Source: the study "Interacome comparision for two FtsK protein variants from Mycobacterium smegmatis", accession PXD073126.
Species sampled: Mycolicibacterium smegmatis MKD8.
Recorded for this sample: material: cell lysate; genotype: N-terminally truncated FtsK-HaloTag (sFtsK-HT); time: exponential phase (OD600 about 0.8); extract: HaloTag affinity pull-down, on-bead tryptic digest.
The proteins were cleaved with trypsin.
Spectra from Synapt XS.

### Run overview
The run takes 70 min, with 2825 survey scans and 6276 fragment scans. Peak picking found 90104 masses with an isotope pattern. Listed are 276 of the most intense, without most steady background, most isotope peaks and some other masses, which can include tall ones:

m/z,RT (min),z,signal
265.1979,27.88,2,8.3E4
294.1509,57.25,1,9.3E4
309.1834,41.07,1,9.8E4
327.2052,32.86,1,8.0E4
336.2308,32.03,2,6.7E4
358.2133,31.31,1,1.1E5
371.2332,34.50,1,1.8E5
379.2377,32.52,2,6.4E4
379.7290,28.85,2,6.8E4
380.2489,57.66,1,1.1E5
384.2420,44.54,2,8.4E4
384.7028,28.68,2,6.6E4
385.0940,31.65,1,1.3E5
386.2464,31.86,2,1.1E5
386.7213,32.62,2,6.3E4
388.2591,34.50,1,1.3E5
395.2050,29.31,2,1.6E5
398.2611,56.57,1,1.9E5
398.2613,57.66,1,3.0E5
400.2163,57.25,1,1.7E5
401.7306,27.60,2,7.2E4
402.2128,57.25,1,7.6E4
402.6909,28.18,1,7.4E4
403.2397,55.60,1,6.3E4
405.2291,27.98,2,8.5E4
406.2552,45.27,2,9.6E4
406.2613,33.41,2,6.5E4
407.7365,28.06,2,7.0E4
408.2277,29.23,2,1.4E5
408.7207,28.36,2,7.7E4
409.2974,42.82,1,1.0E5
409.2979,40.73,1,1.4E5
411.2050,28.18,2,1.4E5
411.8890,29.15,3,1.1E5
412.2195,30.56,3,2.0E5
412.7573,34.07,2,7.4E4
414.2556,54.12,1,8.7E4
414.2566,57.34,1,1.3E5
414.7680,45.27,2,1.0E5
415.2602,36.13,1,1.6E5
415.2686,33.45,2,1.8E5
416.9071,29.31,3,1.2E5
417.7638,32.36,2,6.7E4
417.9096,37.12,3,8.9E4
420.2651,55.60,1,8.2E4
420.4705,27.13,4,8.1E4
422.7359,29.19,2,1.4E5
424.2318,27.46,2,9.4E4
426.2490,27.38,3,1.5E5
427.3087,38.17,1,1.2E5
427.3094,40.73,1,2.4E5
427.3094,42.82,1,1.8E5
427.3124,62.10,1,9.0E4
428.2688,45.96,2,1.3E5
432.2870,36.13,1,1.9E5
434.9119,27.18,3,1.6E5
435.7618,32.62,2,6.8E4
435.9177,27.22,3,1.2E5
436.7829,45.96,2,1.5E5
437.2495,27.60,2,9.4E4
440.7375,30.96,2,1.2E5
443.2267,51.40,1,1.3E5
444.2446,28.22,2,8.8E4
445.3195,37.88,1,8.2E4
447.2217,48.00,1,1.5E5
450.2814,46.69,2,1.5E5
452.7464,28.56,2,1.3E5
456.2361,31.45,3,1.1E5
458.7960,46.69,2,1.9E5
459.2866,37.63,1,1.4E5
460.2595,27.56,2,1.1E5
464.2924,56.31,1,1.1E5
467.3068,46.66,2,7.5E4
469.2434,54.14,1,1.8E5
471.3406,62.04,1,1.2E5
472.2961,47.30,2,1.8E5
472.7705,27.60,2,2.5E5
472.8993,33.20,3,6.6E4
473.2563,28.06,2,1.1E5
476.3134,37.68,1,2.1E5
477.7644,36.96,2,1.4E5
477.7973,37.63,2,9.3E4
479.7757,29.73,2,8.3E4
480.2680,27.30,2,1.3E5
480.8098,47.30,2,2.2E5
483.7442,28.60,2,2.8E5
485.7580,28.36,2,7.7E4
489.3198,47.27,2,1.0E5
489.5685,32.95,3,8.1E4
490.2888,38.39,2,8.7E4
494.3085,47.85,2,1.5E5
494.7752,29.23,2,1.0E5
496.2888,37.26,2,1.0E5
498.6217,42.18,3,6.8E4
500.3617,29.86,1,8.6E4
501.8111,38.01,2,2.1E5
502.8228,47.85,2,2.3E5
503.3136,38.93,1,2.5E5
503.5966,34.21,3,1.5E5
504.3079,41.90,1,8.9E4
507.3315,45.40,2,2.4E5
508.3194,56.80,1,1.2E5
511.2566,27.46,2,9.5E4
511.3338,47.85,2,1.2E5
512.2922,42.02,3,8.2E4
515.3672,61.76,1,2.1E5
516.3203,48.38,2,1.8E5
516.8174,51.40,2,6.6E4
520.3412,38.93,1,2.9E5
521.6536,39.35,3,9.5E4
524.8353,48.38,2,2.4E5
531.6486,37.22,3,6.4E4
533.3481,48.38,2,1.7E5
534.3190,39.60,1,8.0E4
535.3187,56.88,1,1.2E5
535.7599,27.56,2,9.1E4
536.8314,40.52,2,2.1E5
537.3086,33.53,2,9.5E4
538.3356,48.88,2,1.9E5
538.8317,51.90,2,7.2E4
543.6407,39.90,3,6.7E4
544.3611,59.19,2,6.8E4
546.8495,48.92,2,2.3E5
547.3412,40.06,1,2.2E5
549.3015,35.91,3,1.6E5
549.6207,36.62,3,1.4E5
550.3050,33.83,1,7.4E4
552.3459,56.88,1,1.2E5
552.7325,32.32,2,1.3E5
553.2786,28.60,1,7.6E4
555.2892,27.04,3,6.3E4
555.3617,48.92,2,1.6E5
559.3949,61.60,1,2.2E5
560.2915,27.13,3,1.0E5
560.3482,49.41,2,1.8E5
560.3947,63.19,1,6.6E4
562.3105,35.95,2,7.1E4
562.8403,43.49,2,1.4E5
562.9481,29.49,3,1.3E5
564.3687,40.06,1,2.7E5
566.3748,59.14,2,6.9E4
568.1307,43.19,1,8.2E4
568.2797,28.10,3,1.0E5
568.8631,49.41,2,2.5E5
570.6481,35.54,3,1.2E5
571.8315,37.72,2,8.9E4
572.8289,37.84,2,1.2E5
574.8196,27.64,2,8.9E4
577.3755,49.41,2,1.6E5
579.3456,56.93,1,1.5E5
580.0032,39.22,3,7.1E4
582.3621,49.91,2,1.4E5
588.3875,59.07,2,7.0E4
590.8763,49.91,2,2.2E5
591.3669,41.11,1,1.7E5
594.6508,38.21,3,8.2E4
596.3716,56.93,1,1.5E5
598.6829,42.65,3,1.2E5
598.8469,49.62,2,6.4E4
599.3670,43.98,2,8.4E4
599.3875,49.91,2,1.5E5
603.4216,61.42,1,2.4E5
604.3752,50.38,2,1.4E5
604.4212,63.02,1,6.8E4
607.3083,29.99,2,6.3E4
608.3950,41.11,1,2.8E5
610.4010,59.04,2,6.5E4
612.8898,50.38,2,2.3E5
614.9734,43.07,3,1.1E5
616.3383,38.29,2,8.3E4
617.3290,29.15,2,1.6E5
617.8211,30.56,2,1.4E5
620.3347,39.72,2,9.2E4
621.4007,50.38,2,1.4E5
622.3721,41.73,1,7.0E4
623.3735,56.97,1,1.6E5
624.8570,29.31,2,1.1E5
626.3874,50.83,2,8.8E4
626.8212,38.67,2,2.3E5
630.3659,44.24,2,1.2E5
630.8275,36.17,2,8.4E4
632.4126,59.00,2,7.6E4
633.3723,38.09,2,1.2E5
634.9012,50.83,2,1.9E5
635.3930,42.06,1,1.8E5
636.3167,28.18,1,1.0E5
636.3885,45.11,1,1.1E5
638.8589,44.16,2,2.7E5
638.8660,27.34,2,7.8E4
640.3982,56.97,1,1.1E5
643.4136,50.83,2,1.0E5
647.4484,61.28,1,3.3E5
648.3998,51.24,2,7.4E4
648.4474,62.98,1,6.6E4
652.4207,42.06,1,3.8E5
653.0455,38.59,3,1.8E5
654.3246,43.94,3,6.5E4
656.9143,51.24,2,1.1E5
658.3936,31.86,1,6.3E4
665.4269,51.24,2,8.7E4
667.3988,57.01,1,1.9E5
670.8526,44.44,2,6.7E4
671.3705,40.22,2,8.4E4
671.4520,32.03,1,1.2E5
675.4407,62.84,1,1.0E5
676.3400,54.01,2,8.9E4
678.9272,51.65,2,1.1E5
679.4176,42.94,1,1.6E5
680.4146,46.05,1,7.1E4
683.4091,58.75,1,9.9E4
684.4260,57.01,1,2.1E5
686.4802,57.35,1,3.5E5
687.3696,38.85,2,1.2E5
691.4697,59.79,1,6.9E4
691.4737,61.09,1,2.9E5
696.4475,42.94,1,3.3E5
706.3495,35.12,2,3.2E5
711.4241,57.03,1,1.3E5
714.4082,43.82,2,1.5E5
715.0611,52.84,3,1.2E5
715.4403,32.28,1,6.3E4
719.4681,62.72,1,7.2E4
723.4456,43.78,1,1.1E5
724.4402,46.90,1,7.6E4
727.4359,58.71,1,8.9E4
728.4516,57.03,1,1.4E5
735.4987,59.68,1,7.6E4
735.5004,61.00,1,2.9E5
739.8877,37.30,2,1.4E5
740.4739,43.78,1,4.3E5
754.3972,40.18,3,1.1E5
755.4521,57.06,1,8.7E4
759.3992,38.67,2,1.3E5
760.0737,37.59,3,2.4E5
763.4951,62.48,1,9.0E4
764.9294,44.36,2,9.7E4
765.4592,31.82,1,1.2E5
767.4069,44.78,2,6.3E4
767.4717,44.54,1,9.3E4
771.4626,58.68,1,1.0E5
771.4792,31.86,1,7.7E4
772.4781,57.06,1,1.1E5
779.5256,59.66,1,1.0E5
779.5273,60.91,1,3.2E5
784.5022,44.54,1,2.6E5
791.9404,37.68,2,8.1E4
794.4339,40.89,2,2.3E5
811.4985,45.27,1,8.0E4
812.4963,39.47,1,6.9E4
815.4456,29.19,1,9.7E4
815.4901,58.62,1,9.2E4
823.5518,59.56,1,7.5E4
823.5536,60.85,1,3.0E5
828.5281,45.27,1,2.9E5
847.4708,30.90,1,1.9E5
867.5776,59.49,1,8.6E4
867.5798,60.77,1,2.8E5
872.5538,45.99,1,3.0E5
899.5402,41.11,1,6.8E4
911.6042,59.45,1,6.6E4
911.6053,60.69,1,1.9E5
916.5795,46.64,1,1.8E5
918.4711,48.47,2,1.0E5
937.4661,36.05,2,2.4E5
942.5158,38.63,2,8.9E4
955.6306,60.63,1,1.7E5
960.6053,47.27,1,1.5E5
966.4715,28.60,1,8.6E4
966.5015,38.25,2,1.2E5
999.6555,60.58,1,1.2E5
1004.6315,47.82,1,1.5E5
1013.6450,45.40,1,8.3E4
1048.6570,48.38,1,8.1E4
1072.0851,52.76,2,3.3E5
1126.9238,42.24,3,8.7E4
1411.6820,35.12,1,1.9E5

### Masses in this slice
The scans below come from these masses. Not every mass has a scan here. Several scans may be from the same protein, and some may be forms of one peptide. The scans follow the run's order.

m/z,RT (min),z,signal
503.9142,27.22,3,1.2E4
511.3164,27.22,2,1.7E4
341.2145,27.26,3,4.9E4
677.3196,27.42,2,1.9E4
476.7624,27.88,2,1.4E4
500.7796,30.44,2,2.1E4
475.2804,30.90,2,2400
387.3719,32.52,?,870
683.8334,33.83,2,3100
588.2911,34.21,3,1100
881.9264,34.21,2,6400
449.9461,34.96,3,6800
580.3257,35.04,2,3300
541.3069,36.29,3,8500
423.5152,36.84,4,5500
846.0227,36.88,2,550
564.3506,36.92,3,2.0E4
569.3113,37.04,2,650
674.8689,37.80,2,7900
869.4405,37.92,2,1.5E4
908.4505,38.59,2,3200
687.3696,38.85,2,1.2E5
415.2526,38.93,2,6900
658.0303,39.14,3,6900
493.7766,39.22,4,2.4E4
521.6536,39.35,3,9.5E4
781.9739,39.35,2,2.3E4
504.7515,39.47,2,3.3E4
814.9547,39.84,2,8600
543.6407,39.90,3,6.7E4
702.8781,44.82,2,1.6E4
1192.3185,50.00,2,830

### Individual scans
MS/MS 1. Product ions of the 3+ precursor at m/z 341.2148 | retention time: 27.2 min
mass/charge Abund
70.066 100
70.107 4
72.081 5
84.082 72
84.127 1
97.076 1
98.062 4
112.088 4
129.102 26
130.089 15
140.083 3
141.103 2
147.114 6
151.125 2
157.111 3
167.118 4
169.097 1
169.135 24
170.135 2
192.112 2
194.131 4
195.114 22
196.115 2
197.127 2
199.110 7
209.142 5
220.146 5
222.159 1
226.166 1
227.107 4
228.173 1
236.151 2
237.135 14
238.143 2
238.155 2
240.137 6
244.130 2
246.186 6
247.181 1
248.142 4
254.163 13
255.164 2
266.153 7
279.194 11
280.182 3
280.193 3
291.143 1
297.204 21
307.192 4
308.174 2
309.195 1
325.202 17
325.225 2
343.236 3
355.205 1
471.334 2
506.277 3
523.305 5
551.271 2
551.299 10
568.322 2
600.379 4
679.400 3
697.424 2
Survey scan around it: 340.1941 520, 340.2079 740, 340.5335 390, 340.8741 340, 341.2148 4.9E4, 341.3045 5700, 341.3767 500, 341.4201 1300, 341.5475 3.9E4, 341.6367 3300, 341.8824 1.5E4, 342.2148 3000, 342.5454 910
Match: RPAPEKPVK
Reliability: 99%
Interpreted peaks:
mz,ion
70.066,imm. P
84.082,imm. K-NH3
129.102,y1-H2O
297.204,a3
325.202,b3
130.089,y1-NH3
237.135,b2-NH3
254.163,b2
551.299,b5
199.110,int(PE-CO)
266.153,int(PAP)
147.114,y1
246.186,y2
523.305,a5
72.081,imm. V
227.107,int(PE)
112.088,imm. R-NH3
600.379,y5
307.192,b3-H2O
343.236,y3
679.400,b6
141.103,int(PA-CO)
236.151,b2-H2O
308.174,b3-NH3
697.424,y6
471.334,y4
325.225,y3-H2O
228.173,y2-H2O
169.097,int(PA)
226.166,a2

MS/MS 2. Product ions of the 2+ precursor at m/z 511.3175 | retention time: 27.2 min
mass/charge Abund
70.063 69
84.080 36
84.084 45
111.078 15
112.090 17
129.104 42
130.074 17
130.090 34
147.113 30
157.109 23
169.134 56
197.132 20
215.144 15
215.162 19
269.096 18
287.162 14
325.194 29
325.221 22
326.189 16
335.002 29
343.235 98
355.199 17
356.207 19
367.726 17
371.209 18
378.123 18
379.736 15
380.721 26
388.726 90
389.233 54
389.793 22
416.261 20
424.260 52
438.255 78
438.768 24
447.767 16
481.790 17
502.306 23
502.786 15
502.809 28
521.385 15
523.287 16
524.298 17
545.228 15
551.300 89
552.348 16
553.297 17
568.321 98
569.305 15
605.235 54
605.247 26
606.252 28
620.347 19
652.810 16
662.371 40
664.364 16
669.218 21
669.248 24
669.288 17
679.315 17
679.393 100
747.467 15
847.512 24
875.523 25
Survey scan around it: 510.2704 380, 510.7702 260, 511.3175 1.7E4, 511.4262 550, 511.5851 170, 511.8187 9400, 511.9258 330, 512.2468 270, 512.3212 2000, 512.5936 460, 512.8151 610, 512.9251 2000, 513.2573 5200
Same neutral mass as scan 1, at another charge and at about the same time. Recurring here: scan 1's b3, b5, b6, y1 and y3.
Match: RPAPEKPVK
Reliability: 90%
Interpreted peaks:
mz,ion
679.393,b6
343.235,y3
388.726,b7++
551.300,b5
438.255,b8++
70.063,imm. P
424.260,y8-H2O++
129.104,y1-H2O
662.371,b6-NH3
147.113,y1
325.194,b3
502.809,precursor-H2O++ 13C
875.523,b8
847.512,y8-H2O
502.306,precursor-H2O++
620.347,int(PAPEKP)
355.199,int(PEK)
523.287,int(PAPEK)

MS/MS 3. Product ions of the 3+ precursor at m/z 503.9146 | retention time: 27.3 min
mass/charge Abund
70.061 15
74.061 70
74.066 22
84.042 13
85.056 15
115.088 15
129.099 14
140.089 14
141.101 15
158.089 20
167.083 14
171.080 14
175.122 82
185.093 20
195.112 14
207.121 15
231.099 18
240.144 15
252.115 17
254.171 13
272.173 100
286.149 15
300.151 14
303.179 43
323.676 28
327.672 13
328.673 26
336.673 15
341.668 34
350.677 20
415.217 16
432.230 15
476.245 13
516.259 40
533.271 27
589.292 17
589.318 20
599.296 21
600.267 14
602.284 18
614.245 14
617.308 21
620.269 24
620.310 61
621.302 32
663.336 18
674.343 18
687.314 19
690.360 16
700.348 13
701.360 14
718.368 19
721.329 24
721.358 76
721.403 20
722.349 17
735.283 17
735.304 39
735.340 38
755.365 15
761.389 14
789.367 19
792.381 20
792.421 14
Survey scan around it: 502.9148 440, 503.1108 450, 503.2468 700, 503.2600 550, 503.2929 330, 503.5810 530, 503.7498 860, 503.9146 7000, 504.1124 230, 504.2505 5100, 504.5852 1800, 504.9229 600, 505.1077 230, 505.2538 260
Match: RSGSAGTTATSTEAGR
Reliability: 99%
Interpreted peaks:
mz,ion
175.122,y1
721.358,y7
74.061,imm. T
620.310,y6
303.179,y3
516.259,b6
533.271,y5
617.308,b7
599.296,b7-H2O
792.381,y8
158.089,y1-NH3
350.677,b8-H2O++
718.368,b8
602.284,y6-H2O
690.360,a8
432.230,y4
286.149,y3-NH3
300.151,b7-H2O++
600.267,b7-NH3
700.348,b8-H2O

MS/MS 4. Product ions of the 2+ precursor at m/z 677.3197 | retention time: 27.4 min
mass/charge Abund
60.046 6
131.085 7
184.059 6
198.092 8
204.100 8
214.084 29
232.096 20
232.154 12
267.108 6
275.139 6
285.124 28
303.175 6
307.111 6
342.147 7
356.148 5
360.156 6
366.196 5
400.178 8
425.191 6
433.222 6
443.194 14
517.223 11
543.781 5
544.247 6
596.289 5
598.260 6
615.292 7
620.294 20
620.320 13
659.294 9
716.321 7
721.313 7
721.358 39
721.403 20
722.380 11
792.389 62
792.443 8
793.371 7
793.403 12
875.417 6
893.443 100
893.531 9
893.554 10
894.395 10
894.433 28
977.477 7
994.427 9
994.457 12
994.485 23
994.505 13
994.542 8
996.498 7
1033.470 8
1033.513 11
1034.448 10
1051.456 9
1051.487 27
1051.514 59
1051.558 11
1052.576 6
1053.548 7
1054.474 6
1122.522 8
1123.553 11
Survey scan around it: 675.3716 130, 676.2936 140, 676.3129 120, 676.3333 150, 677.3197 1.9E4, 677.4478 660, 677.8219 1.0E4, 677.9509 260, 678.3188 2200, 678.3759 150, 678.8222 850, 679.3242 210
Relative to scan 3, the neutral mass is about 156.10 Da lighter. The peaks in common include that scan's y3, y6, y7 and y8. Moved by the same mass: scan 3's b6 to 360.156 (b5 here).
Match: SGSAGTTATSTEAGR
Reliability: 99%
Interpreted peaks:
mz,ion
893.443,y9
792.389,y8
1051.514,y11
721.358,y7
214.084,b3-H2O
285.124,b4-H2O
994.485,y10
620.294,y6
232.096,b3
443.194,b6-H2O
1033.513,y11-H2O
1051.456,b12
1122.522,y12
204.100,a3
716.321,b9-H2O
977.477,y10-NH3
342.147,b5-H2O
303.175,y3
360.156,b5
544.247,b7-H2O
875.417,y9-H2O
596.289,y13-H2O++

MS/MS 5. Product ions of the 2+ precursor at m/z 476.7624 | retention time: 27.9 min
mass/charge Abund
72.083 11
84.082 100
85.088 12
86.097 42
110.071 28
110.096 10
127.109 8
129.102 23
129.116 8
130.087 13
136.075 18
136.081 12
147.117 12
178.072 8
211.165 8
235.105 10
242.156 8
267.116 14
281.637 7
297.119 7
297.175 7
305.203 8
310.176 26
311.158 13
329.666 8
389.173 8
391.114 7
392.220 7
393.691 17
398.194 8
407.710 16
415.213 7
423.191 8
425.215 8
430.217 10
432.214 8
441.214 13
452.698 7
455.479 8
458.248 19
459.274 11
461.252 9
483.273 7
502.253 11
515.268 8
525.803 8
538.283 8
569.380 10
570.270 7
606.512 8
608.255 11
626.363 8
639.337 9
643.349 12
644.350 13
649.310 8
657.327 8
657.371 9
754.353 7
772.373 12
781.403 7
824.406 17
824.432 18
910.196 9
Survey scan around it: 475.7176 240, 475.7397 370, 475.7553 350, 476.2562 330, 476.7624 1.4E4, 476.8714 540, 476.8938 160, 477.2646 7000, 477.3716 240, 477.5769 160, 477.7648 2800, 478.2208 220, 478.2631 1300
Match: KGQTIDYK
Reliability: 95%
Interpreted peaks:
mz,ion
84.082,imm. K-NH3
86.097,imm. L/I
310.176,y2
129.102,y1-H2O
136.075,imm. Y
824.406,y7
130.087,y1-NH3
643.349,b6
639.337,y5
538.283,y4

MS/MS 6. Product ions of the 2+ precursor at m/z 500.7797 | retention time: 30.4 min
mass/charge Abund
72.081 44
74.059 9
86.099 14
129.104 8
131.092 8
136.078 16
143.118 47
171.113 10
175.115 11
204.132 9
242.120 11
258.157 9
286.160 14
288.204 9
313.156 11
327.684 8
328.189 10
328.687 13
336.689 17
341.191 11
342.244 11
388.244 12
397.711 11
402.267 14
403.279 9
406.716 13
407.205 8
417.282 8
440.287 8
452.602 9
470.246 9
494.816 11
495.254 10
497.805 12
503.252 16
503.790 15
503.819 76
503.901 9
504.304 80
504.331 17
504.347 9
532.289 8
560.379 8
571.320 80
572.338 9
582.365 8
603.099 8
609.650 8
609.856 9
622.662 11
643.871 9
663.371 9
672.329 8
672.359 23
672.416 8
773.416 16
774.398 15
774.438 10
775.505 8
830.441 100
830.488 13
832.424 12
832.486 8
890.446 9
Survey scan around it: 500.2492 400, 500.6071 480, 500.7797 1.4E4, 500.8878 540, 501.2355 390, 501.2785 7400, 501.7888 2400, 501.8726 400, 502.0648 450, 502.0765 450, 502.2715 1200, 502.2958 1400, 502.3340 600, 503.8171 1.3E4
Match: AVGTTPGELR
Reliability: 98%
Interpreted peaks:
mz,ion
830.441,y8
571.320,y5
143.118,a2
72.081,imm. V
672.359,y6
336.689,y6++
773.416,y7
286.160,y5++
86.099,imm. L/I
406.716,y8-H2O++
171.113,b2
288.204,y2
74.059,imm. T
327.684,y6-H2O++
407.205,y8-NH3++

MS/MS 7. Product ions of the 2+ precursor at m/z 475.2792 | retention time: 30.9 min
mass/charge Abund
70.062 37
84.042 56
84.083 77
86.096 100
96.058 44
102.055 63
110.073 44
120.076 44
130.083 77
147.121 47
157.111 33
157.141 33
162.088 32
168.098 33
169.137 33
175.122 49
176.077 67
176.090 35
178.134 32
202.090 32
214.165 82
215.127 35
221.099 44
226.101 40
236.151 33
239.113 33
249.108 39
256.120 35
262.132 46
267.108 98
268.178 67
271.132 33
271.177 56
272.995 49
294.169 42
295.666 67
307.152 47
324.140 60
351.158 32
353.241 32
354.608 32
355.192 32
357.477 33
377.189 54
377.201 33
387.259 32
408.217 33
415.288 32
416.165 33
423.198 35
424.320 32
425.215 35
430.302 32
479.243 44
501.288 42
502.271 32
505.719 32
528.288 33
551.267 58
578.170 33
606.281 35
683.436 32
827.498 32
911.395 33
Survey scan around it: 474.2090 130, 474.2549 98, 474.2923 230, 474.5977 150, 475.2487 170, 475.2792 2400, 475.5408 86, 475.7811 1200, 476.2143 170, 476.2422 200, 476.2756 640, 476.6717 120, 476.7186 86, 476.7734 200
Match: EHGVPVAIK
Reliability: 40%
Runners-up: anything else, 60%
Interpreted peaks:
mz,ion
86.096,imm. L/I
267.108,b2
102.055,a1
110.073,imm. H
423.198,b4
239.113,a2
430.302,y4
683.436,y7

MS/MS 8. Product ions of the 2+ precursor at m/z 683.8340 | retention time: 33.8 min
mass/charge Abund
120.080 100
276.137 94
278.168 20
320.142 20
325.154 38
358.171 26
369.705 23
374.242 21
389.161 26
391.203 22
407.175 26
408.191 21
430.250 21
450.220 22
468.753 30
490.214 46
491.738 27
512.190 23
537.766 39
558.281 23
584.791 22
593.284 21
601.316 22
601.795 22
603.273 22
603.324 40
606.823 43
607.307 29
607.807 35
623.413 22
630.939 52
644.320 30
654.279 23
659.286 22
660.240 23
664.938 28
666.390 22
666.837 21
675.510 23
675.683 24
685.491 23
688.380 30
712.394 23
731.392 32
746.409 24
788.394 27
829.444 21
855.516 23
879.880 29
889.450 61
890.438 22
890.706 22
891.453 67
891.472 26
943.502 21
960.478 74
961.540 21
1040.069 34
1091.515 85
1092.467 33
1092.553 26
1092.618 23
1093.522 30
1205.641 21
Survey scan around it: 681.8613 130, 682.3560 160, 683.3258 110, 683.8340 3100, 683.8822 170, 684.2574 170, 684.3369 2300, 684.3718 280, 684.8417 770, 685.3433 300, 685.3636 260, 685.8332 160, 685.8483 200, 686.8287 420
Match: FQMATGQLSNNR
Reliability: 99%
Interpreted peaks:
mz,ion
120.080,imm. F
276.137,b2
1091.515,y10
960.478,y9
889.450,y8
603.324,y5
731.392,y6
788.394,y7
358.171,int(ATGQ)
389.161,b3-H2O
407.175,b3

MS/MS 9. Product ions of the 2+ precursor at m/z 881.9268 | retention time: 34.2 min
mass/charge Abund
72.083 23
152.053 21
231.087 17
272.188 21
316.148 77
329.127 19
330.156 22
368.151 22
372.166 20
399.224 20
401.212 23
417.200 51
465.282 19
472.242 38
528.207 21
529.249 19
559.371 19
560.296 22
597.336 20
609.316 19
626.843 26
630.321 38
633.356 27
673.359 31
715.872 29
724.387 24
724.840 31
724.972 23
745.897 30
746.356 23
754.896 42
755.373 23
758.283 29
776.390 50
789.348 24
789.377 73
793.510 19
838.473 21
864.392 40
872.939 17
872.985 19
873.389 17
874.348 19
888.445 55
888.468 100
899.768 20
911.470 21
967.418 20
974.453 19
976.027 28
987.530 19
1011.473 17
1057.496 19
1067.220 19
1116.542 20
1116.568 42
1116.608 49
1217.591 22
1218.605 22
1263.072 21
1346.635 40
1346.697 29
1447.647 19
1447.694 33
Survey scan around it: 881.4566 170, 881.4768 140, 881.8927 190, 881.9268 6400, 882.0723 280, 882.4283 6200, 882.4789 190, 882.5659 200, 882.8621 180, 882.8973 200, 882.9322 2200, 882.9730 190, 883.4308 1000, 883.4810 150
Match: TDVTETEVVTESAEPR
Reliability: 99%
Interpreted peaks:
mz,ion
316.148,b3
789.377,y7
888.445,y8
417.200,b4
1346.635,y12
1447.694,y13
72.083,imm. V
401.212,y3
1217.591,y11
1218.605,y11 13C
1116.542,y10
609.316,y11++
974.453,b9
987.530,y9
1057.496,b10-H2O

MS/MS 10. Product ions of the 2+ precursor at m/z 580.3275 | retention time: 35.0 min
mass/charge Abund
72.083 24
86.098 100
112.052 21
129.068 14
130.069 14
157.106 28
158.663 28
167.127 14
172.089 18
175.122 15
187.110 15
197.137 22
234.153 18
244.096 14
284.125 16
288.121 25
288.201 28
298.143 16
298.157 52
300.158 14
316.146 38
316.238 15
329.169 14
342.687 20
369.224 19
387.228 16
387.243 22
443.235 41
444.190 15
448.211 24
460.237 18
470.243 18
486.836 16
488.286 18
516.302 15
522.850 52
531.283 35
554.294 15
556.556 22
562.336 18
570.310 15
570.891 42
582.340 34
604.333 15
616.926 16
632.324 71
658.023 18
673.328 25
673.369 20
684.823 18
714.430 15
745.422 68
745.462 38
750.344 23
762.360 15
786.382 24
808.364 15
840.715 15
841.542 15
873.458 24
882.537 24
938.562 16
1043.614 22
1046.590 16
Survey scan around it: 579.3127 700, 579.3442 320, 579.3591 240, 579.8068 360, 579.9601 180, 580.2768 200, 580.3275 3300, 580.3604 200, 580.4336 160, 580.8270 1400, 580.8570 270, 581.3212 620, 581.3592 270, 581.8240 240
Match: LSDVLTAPSTR
Reliability: 99%
Interpreted peaks:
mz,ion
86.098,imm. L/I
632.324,y6
745.422,y7
316.146,b3
531.283,y5
157.106,y1-H2O
72.083,imm. V
298.143,b3-H2O
175.122,y1

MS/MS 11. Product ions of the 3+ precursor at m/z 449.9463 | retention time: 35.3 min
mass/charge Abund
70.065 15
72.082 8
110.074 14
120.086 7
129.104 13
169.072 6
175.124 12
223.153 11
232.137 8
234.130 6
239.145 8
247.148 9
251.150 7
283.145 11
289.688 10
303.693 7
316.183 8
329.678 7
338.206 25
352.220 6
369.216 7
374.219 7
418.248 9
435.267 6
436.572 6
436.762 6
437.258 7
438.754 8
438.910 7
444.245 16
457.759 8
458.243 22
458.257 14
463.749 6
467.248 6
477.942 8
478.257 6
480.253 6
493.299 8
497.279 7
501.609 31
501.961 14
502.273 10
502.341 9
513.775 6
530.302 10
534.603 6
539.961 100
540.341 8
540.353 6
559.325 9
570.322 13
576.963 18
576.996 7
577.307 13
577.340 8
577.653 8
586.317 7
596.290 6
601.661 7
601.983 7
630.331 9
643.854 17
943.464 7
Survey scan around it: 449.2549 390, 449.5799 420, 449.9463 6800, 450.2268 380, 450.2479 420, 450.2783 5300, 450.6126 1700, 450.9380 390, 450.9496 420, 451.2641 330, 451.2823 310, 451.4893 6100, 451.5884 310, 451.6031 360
Match: unassigned

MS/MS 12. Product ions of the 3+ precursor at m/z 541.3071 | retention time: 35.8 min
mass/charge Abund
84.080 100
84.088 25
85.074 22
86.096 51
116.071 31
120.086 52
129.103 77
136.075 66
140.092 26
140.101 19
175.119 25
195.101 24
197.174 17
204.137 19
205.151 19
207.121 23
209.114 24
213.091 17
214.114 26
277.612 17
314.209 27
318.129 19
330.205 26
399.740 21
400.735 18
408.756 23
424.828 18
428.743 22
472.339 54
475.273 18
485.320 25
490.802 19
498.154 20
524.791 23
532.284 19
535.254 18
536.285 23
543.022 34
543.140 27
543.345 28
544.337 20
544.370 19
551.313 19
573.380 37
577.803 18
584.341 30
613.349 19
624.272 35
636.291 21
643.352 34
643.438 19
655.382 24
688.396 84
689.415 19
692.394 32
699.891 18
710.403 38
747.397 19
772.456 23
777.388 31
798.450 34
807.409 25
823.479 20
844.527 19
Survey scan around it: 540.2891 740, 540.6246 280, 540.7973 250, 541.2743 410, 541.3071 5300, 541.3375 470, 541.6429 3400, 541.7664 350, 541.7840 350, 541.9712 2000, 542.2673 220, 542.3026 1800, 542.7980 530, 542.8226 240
Match: KGQTIDYKDTALLR
Reliability: 90%
Interpreted peaks:
mz,ion
84.080,imm. K-NH3
688.396,y6
136.075,imm. Y
86.096,imm. L/I
573.380,y5
643.352,b6
175.119,y1
408.756,y7++
399.740,y7-H2O++
747.397,y13++

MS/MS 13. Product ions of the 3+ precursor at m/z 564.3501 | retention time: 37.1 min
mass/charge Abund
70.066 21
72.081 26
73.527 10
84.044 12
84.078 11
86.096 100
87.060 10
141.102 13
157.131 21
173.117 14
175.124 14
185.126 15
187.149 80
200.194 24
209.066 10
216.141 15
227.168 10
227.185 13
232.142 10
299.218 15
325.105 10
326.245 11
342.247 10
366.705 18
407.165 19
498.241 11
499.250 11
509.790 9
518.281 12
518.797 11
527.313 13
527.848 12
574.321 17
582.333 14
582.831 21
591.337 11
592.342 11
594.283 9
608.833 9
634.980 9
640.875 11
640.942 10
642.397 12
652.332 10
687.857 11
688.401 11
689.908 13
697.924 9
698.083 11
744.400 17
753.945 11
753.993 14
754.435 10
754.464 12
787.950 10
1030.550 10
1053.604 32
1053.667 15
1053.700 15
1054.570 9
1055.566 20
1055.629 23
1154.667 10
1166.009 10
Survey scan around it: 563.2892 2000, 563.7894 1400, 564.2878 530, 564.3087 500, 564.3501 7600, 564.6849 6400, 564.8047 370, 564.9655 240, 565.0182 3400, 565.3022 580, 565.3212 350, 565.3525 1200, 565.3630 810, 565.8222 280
Match: ALILVQPEDRPALKK
Reliability: 90%
Interpreted peaks:
mz,ion
86.096,imm. L/I
1053.604,y9
72.081,imm. V
157.131,a2
70.066,imm. P
582.831,y10-NH3++
185.126,b2
582.333,y10-H2O++
527.313,y9++
84.044,imm. E-H2O
518.797,y9-NH3++
591.337,y10++
688.401,y12-H2O++
326.245,int(ILV)
640.875,y11++
753.945,y13++

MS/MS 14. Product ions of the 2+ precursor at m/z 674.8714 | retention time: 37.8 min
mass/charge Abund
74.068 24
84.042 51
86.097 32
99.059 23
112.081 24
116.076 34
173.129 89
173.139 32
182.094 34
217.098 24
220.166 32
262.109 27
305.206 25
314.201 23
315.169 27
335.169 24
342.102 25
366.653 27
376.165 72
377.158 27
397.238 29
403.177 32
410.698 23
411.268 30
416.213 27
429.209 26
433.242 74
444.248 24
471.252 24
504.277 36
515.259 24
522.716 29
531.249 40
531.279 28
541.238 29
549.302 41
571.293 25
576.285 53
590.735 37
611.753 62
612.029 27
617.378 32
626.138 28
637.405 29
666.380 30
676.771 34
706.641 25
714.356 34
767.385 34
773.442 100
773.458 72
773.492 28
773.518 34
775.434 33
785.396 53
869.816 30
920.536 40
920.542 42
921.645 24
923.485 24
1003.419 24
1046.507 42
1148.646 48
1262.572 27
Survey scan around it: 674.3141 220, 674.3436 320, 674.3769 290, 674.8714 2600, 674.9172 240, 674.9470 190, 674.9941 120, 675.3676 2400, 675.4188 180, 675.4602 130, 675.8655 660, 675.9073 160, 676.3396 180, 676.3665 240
Match: TVNNFVGLAQGTK
Reliability: 90%
Interpreted peaks:
mz,ion
173.129,a2
433.242,y4
376.165,int(NNF)
773.458,y8
576.285,b5
920.536,y9
504.277,y5
714.356,b7-H2O
86.097,imm. L/I
617.378,y6
315.169,b3
416.213,y4-NH3
429.209,b4

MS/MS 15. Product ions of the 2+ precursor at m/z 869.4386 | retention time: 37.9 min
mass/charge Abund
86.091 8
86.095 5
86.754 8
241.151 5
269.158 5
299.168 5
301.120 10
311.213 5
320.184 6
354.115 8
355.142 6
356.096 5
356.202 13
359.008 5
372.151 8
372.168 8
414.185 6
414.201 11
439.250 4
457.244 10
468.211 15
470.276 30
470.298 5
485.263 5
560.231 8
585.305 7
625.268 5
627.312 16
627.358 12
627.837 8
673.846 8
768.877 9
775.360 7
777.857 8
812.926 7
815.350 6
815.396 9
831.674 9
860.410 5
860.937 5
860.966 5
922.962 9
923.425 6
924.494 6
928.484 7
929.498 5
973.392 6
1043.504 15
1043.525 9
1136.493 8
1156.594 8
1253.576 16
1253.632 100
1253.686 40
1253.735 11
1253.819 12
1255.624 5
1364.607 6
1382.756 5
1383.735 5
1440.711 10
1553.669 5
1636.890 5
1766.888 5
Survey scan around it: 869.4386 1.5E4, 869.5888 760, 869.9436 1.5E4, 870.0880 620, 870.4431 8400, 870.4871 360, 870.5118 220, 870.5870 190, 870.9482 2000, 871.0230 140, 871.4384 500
Match: IANGEPLDITEDPTPR
Reliability: 99%
Interpreted peaks:
mz,ion
1253.632,y11
470.276,y4
627.312,y11++
468.211,b5-NH3
1043.504,y9
356.202,b4
815.396,y7
768.877,y14-NH3++
1156.594,y10
372.151,int(ANGE)
585.305,y5
928.484,y8
299.168,b3
86.095,imm. L/I
860.937,precursor-NH3++

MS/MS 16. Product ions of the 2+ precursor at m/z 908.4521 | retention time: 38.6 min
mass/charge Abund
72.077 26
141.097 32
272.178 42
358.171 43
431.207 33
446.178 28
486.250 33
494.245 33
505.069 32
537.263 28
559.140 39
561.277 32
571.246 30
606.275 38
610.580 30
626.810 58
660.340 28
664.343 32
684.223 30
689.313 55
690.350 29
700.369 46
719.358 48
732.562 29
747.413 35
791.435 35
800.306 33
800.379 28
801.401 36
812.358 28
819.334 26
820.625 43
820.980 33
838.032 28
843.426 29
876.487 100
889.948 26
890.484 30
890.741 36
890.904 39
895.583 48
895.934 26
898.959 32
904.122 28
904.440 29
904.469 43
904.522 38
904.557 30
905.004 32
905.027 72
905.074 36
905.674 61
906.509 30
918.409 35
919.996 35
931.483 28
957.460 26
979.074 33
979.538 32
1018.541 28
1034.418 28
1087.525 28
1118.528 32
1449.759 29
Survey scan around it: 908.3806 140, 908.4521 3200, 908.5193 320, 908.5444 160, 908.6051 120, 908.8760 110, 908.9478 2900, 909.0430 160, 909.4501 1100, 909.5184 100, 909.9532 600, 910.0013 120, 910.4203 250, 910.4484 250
Match: MQADGLIVEDAAPEGATK
Reliability: 60%
Runners-up: M(ox)TTRSPASSTRSTMGTK, 15%; anything else, 25%
Different peptides fit this precursor.
Interpreted peaks, taking the likeliest candidate:
mz,ion
446.178,b4
1087.525,y11
957.460,b9

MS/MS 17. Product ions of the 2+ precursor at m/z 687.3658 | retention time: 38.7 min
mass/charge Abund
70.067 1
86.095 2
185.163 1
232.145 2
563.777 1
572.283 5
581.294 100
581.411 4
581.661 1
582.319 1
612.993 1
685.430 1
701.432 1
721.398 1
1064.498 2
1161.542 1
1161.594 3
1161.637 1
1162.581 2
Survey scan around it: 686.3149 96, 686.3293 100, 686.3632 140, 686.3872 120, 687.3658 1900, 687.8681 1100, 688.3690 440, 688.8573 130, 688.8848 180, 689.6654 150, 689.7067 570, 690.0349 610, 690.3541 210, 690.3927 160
Match: LVPGTGQFNLDGR
Reliability: 50%
Runners-up: anything else, 50%
Interpreted peaks:
mz,ion
581.294,y11++
572.283,y11-H2O++
86.095,imm. L/I
1064.498,y10
70.067,imm. P
1161.542,y11
185.163,a2

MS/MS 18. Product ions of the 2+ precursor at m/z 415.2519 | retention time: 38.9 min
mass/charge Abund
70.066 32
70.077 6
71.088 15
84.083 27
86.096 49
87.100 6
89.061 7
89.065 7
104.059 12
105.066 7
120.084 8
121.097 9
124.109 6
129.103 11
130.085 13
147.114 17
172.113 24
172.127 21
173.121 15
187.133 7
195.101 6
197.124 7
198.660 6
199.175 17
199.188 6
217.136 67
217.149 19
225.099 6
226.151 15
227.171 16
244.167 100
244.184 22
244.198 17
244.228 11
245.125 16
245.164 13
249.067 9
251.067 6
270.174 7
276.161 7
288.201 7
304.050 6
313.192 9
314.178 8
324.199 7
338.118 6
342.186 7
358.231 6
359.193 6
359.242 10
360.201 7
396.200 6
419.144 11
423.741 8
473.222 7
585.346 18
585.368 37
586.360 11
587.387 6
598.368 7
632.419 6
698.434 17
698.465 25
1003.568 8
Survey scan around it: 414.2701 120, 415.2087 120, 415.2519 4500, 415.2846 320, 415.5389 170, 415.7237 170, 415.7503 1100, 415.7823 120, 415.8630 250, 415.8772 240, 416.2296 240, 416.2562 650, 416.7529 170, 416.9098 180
Match: MILIDPK
Reliability: 98%
Interpreted peaks:
mz,ion
244.167,y2
217.136,a2
86.096,imm. L/I
585.368,y5
70.066,imm. P
84.083,imm. K-NH3
147.114,y1
698.434,y6
130.085,y1-NH3
129.103,y1-H2O
359.193,y3
87.100,imm. L/I 13C

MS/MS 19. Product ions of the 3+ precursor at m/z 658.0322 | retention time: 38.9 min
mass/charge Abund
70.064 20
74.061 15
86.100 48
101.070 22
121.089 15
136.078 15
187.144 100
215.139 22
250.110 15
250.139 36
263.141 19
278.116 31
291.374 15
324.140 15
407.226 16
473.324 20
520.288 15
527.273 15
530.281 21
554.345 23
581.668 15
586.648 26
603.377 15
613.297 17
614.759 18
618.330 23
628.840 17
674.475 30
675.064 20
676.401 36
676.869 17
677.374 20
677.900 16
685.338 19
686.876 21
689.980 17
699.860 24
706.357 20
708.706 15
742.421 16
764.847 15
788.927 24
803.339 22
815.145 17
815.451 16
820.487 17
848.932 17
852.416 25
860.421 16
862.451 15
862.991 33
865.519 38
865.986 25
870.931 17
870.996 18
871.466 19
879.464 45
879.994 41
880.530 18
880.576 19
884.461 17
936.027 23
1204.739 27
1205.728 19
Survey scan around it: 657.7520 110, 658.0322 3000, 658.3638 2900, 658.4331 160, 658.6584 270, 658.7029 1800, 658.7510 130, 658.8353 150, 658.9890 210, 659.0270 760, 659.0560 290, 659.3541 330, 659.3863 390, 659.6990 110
Match: TLENYFPNKVHQQLIK
Reliability: 95%
Interpreted peaks:
mz,ion
187.144,y3++
879.464,y14++
865.519,y7
676.401,y11++
1204.739,y10
554.345,y9++
936.027,y15++
215.139,b2
101.070,imm. Q
70.064,imm. P
74.061,y1++
136.078,imm. Y

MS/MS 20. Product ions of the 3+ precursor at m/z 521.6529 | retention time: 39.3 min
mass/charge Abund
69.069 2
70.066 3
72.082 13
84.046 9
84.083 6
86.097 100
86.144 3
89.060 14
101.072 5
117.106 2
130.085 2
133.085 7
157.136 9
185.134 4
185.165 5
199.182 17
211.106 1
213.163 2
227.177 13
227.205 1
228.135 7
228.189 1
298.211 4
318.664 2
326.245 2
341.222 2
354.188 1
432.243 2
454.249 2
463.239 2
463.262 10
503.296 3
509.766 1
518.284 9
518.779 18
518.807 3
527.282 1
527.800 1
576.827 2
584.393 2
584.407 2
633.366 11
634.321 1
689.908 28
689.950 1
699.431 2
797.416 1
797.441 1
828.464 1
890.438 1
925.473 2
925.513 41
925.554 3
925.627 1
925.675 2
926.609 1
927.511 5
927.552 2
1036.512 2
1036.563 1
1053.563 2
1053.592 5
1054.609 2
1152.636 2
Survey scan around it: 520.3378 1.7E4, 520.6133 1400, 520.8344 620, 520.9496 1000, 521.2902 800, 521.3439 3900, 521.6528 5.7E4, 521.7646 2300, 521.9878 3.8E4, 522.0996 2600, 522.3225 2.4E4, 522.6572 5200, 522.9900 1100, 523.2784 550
Relative to scan 13, this peptide measures about 128.09 Da lighter. Moved by the same mass, divided by the ion's charge: scan 13's y9 to 925.513 (y8 here), y9++ to 463.262 (y8++ here), y10++ to 527.282 (y9++ here), y11++ to 576.827 (y10++ here), y13++ to 689.908 (y12++ here).
Match: ALILVQPEDRPALK
Reliability: 99%
Interpreted peaks:
mz,ion
86.097,imm. L/I
925.513,y8
689.908,y12++
518.779,y9-NH3++
199.182,int(LI-CO)
72.082,imm. V
227.177,int(LI)
633.366,y11++
463.262,y8++
518.284,y9-H2O++
157.136,a2
84.046,imm. E-H2O
228.135,int(VQ)
185.165,int(LV-CO)
101.072,imm. Q
298.211,b3
70.066,imm. P
213.163,int(LV)
341.222,int(LVQ)
454.249,y8-H2O++
576.827,y10++
130.085,y1-NH3
584.393,y5
326.245,int(ILV)
1053.563,y9
1152.636,y10
527.282,y9++
828.464,y7

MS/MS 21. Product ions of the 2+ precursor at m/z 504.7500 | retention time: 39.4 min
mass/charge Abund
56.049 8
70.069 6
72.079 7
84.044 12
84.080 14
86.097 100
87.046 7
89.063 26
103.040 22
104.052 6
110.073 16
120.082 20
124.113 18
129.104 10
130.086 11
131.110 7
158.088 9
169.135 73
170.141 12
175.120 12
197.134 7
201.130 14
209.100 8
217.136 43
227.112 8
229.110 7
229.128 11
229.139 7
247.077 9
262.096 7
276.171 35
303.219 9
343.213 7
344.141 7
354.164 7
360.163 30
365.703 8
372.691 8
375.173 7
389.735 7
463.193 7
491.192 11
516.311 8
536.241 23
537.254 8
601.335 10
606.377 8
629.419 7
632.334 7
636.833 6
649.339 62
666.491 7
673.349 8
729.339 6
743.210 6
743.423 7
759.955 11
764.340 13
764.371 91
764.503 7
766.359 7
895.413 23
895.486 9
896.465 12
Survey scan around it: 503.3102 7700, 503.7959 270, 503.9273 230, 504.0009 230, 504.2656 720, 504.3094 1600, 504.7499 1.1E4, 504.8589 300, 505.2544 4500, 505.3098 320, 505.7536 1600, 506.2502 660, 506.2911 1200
Match: LMDLMETR
Reliability: 99%
Interpreted peaks:
mz,ion
86.097,imm. L/I
764.371,y6
649.339,y5
217.136,a2
276.171,y2
360.163,b3
895.413,y7
84.044,imm. E-H2O
175.120,y1
247.077,int(MD)
104.052,imm. M

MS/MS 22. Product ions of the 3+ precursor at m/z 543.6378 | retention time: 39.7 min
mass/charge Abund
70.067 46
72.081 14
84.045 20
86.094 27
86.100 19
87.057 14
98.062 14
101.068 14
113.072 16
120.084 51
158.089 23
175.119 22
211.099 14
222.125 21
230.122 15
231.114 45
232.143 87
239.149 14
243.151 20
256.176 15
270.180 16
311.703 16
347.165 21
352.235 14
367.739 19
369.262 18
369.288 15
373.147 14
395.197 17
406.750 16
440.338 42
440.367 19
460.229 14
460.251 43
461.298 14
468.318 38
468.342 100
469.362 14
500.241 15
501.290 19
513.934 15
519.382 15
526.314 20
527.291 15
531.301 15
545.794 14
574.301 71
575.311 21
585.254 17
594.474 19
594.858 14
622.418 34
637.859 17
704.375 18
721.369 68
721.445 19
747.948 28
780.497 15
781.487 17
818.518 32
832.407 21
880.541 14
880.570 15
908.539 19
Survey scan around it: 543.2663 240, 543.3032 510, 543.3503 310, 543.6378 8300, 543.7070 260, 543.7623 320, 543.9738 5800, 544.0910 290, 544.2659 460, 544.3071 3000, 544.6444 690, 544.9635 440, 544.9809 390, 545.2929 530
Match: VRLVPGTGQFNLDGR
Reliability: 99%
Interpreted peaks:
mz,ion
232.143,y2
574.301,y5
721.369,y6
70.067,imm. P
460.251,y4
86.094,imm. L/I
158.089,y1-NH3
175.119,y1
347.165,y3
832.407,y7-NH3
84.045,imm. Q-NH3
908.539,b9
369.262,b3
311.703,b6++
256.176,b2
72.081,imm. V
87.057,imm. N
239.149,b2-NH3
352.235,b3-NH3
880.541,a9

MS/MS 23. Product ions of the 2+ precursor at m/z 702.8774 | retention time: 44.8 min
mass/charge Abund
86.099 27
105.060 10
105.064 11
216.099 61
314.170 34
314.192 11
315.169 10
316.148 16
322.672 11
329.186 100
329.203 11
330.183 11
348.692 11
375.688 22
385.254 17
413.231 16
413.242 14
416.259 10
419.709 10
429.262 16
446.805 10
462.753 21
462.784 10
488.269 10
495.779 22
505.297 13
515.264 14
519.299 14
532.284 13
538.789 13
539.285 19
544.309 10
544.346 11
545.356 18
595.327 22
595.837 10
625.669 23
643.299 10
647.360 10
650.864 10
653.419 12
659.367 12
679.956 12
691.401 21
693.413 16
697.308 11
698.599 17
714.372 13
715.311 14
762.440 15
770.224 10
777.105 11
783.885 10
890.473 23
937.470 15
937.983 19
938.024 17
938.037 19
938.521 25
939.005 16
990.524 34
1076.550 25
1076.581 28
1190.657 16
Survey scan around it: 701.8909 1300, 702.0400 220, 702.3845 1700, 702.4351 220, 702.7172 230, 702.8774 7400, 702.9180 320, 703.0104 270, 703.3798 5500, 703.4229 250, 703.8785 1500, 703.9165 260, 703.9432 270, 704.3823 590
Match: SQLWQAFQIQR
Reliability: 99%
Interpreted peaks:
mz,ion
329.186,b3
216.099,b2
86.099,imm. L/I
1076.550,y8
890.473,y7
595.327,y9++
691.401,y5
762.440,y6
515.264,b4
538.789,y8++
714.372,b6
659.367,y10++
416.259,y3

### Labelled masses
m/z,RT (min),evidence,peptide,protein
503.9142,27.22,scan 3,RSGSAGTTATSTEAGR,rpsC
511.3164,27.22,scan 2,RPAPEKPVK,rpsR2
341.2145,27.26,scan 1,RPAPEKPVK,rpsR2
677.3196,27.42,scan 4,SGSAGTTATSTEAGR,rpsC
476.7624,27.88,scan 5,KGQTIDYK,rpsR2
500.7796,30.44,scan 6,AVGTTPGELR,rpmC
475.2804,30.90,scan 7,EHGVPVAIK (only a guess),"Biotin-dependent acyl-coenzyme A carboxylase alpha3 subunit (A0A2U9PMC8), if the peptide is right"
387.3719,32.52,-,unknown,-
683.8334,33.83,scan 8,FQMATGQLSNNR,rpmC
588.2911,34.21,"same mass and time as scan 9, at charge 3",TDVTETEVVTESAEPR,rpsI
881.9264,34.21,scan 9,TDVTETEVVTESAEPR,rpsI
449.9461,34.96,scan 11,unknown,-
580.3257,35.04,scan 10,LSDVLTAPSTR,DNA translocase FtsK (A0A2U9PPK4)
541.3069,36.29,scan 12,KGQTIDYKDTALLR,rpsR2
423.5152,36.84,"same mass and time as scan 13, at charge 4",ALILVQPEDRPALKK,rpsI
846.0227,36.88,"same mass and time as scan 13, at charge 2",ALILVQPEDRPALKK,rpsI
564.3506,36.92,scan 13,ALILVQPEDRPALKK,rpsI
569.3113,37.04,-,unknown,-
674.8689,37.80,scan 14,TVNNFVGLAQGTK,Peptidyl-prolyl cis-trans isomerase (A0A2U9PH26)
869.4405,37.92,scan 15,IANGEPLDITEDPTPR,Biotin-dependent acyl-coenzyme A carboxylase alpha3 subunit (A0A2U9PMC8)
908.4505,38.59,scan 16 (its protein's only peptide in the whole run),MQADGLIVEDAAPEGATK (uncertain),"Transcriptional regulator, PadR family protein (A0A2U9Q0Z1), if the peptide is right (rests on one peptide)"
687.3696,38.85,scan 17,LVPGTGQFNLDGR (uncertain),"rpsI, if the peptide is right"
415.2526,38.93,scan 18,MILIDPK,DNA translocase FtsK (A0A2U9PPK4)
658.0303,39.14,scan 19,TLENYFPNKVHQQLIK,rpsI
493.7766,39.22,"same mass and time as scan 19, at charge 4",TLENYFPNKVHQQLIK,rpsI
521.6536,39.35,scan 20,ALILVQPEDRPALK,rpsI
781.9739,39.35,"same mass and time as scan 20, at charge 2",ALILVQPEDRPALK,rpsI
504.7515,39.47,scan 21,LMDLMETR,DNA translocase FtsK (A0A2U9PPK4)
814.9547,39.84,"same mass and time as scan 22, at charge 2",VRLVPGTGQFNLDGR,rpsI
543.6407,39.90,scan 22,VRLVPGTGQFNLDGR,rpsI
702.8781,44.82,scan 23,SQLWQAFQIQR,Integral membrane protein (A0A2U9PTT4)
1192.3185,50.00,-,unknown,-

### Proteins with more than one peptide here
- Scans 1, 2, 5 and 12: 3 peptides of Small ribosomal subunit protein bS18B (rpsR2, A0R7F7). These scans cover residues 8-16 and 26-39 of its 84 residues.
- Scans 3 and 4: 2 peptides of Small ribosomal subunit protein uS3 (rpsC, A0QSD7). These scans cover residues 236-251 of its 275 residues.
- Scans 6 and 8: 2 peptides of Large ribosomal subunit protein uL29 (rpmC, A0QSD9). These scans cover residues 2-11 and 34-45 of its 77 residues.
- Scans 9, 13, 19, 20 and 22: 5 peptides of Small ribosomal subunit protein uS9 (rpsI, A0QSP9). These scans cover residues 2-17, 39-69 and 106-120 of its 150 residues. Scan 17 may belong here too.
- Scans 10, 18 and 21: 3 peptides of DNA translocase FtsK (D806_026690, A0A2U9PPK4). These scans cover residues 483-493, 554-560 and 822-829 of its 874 residues.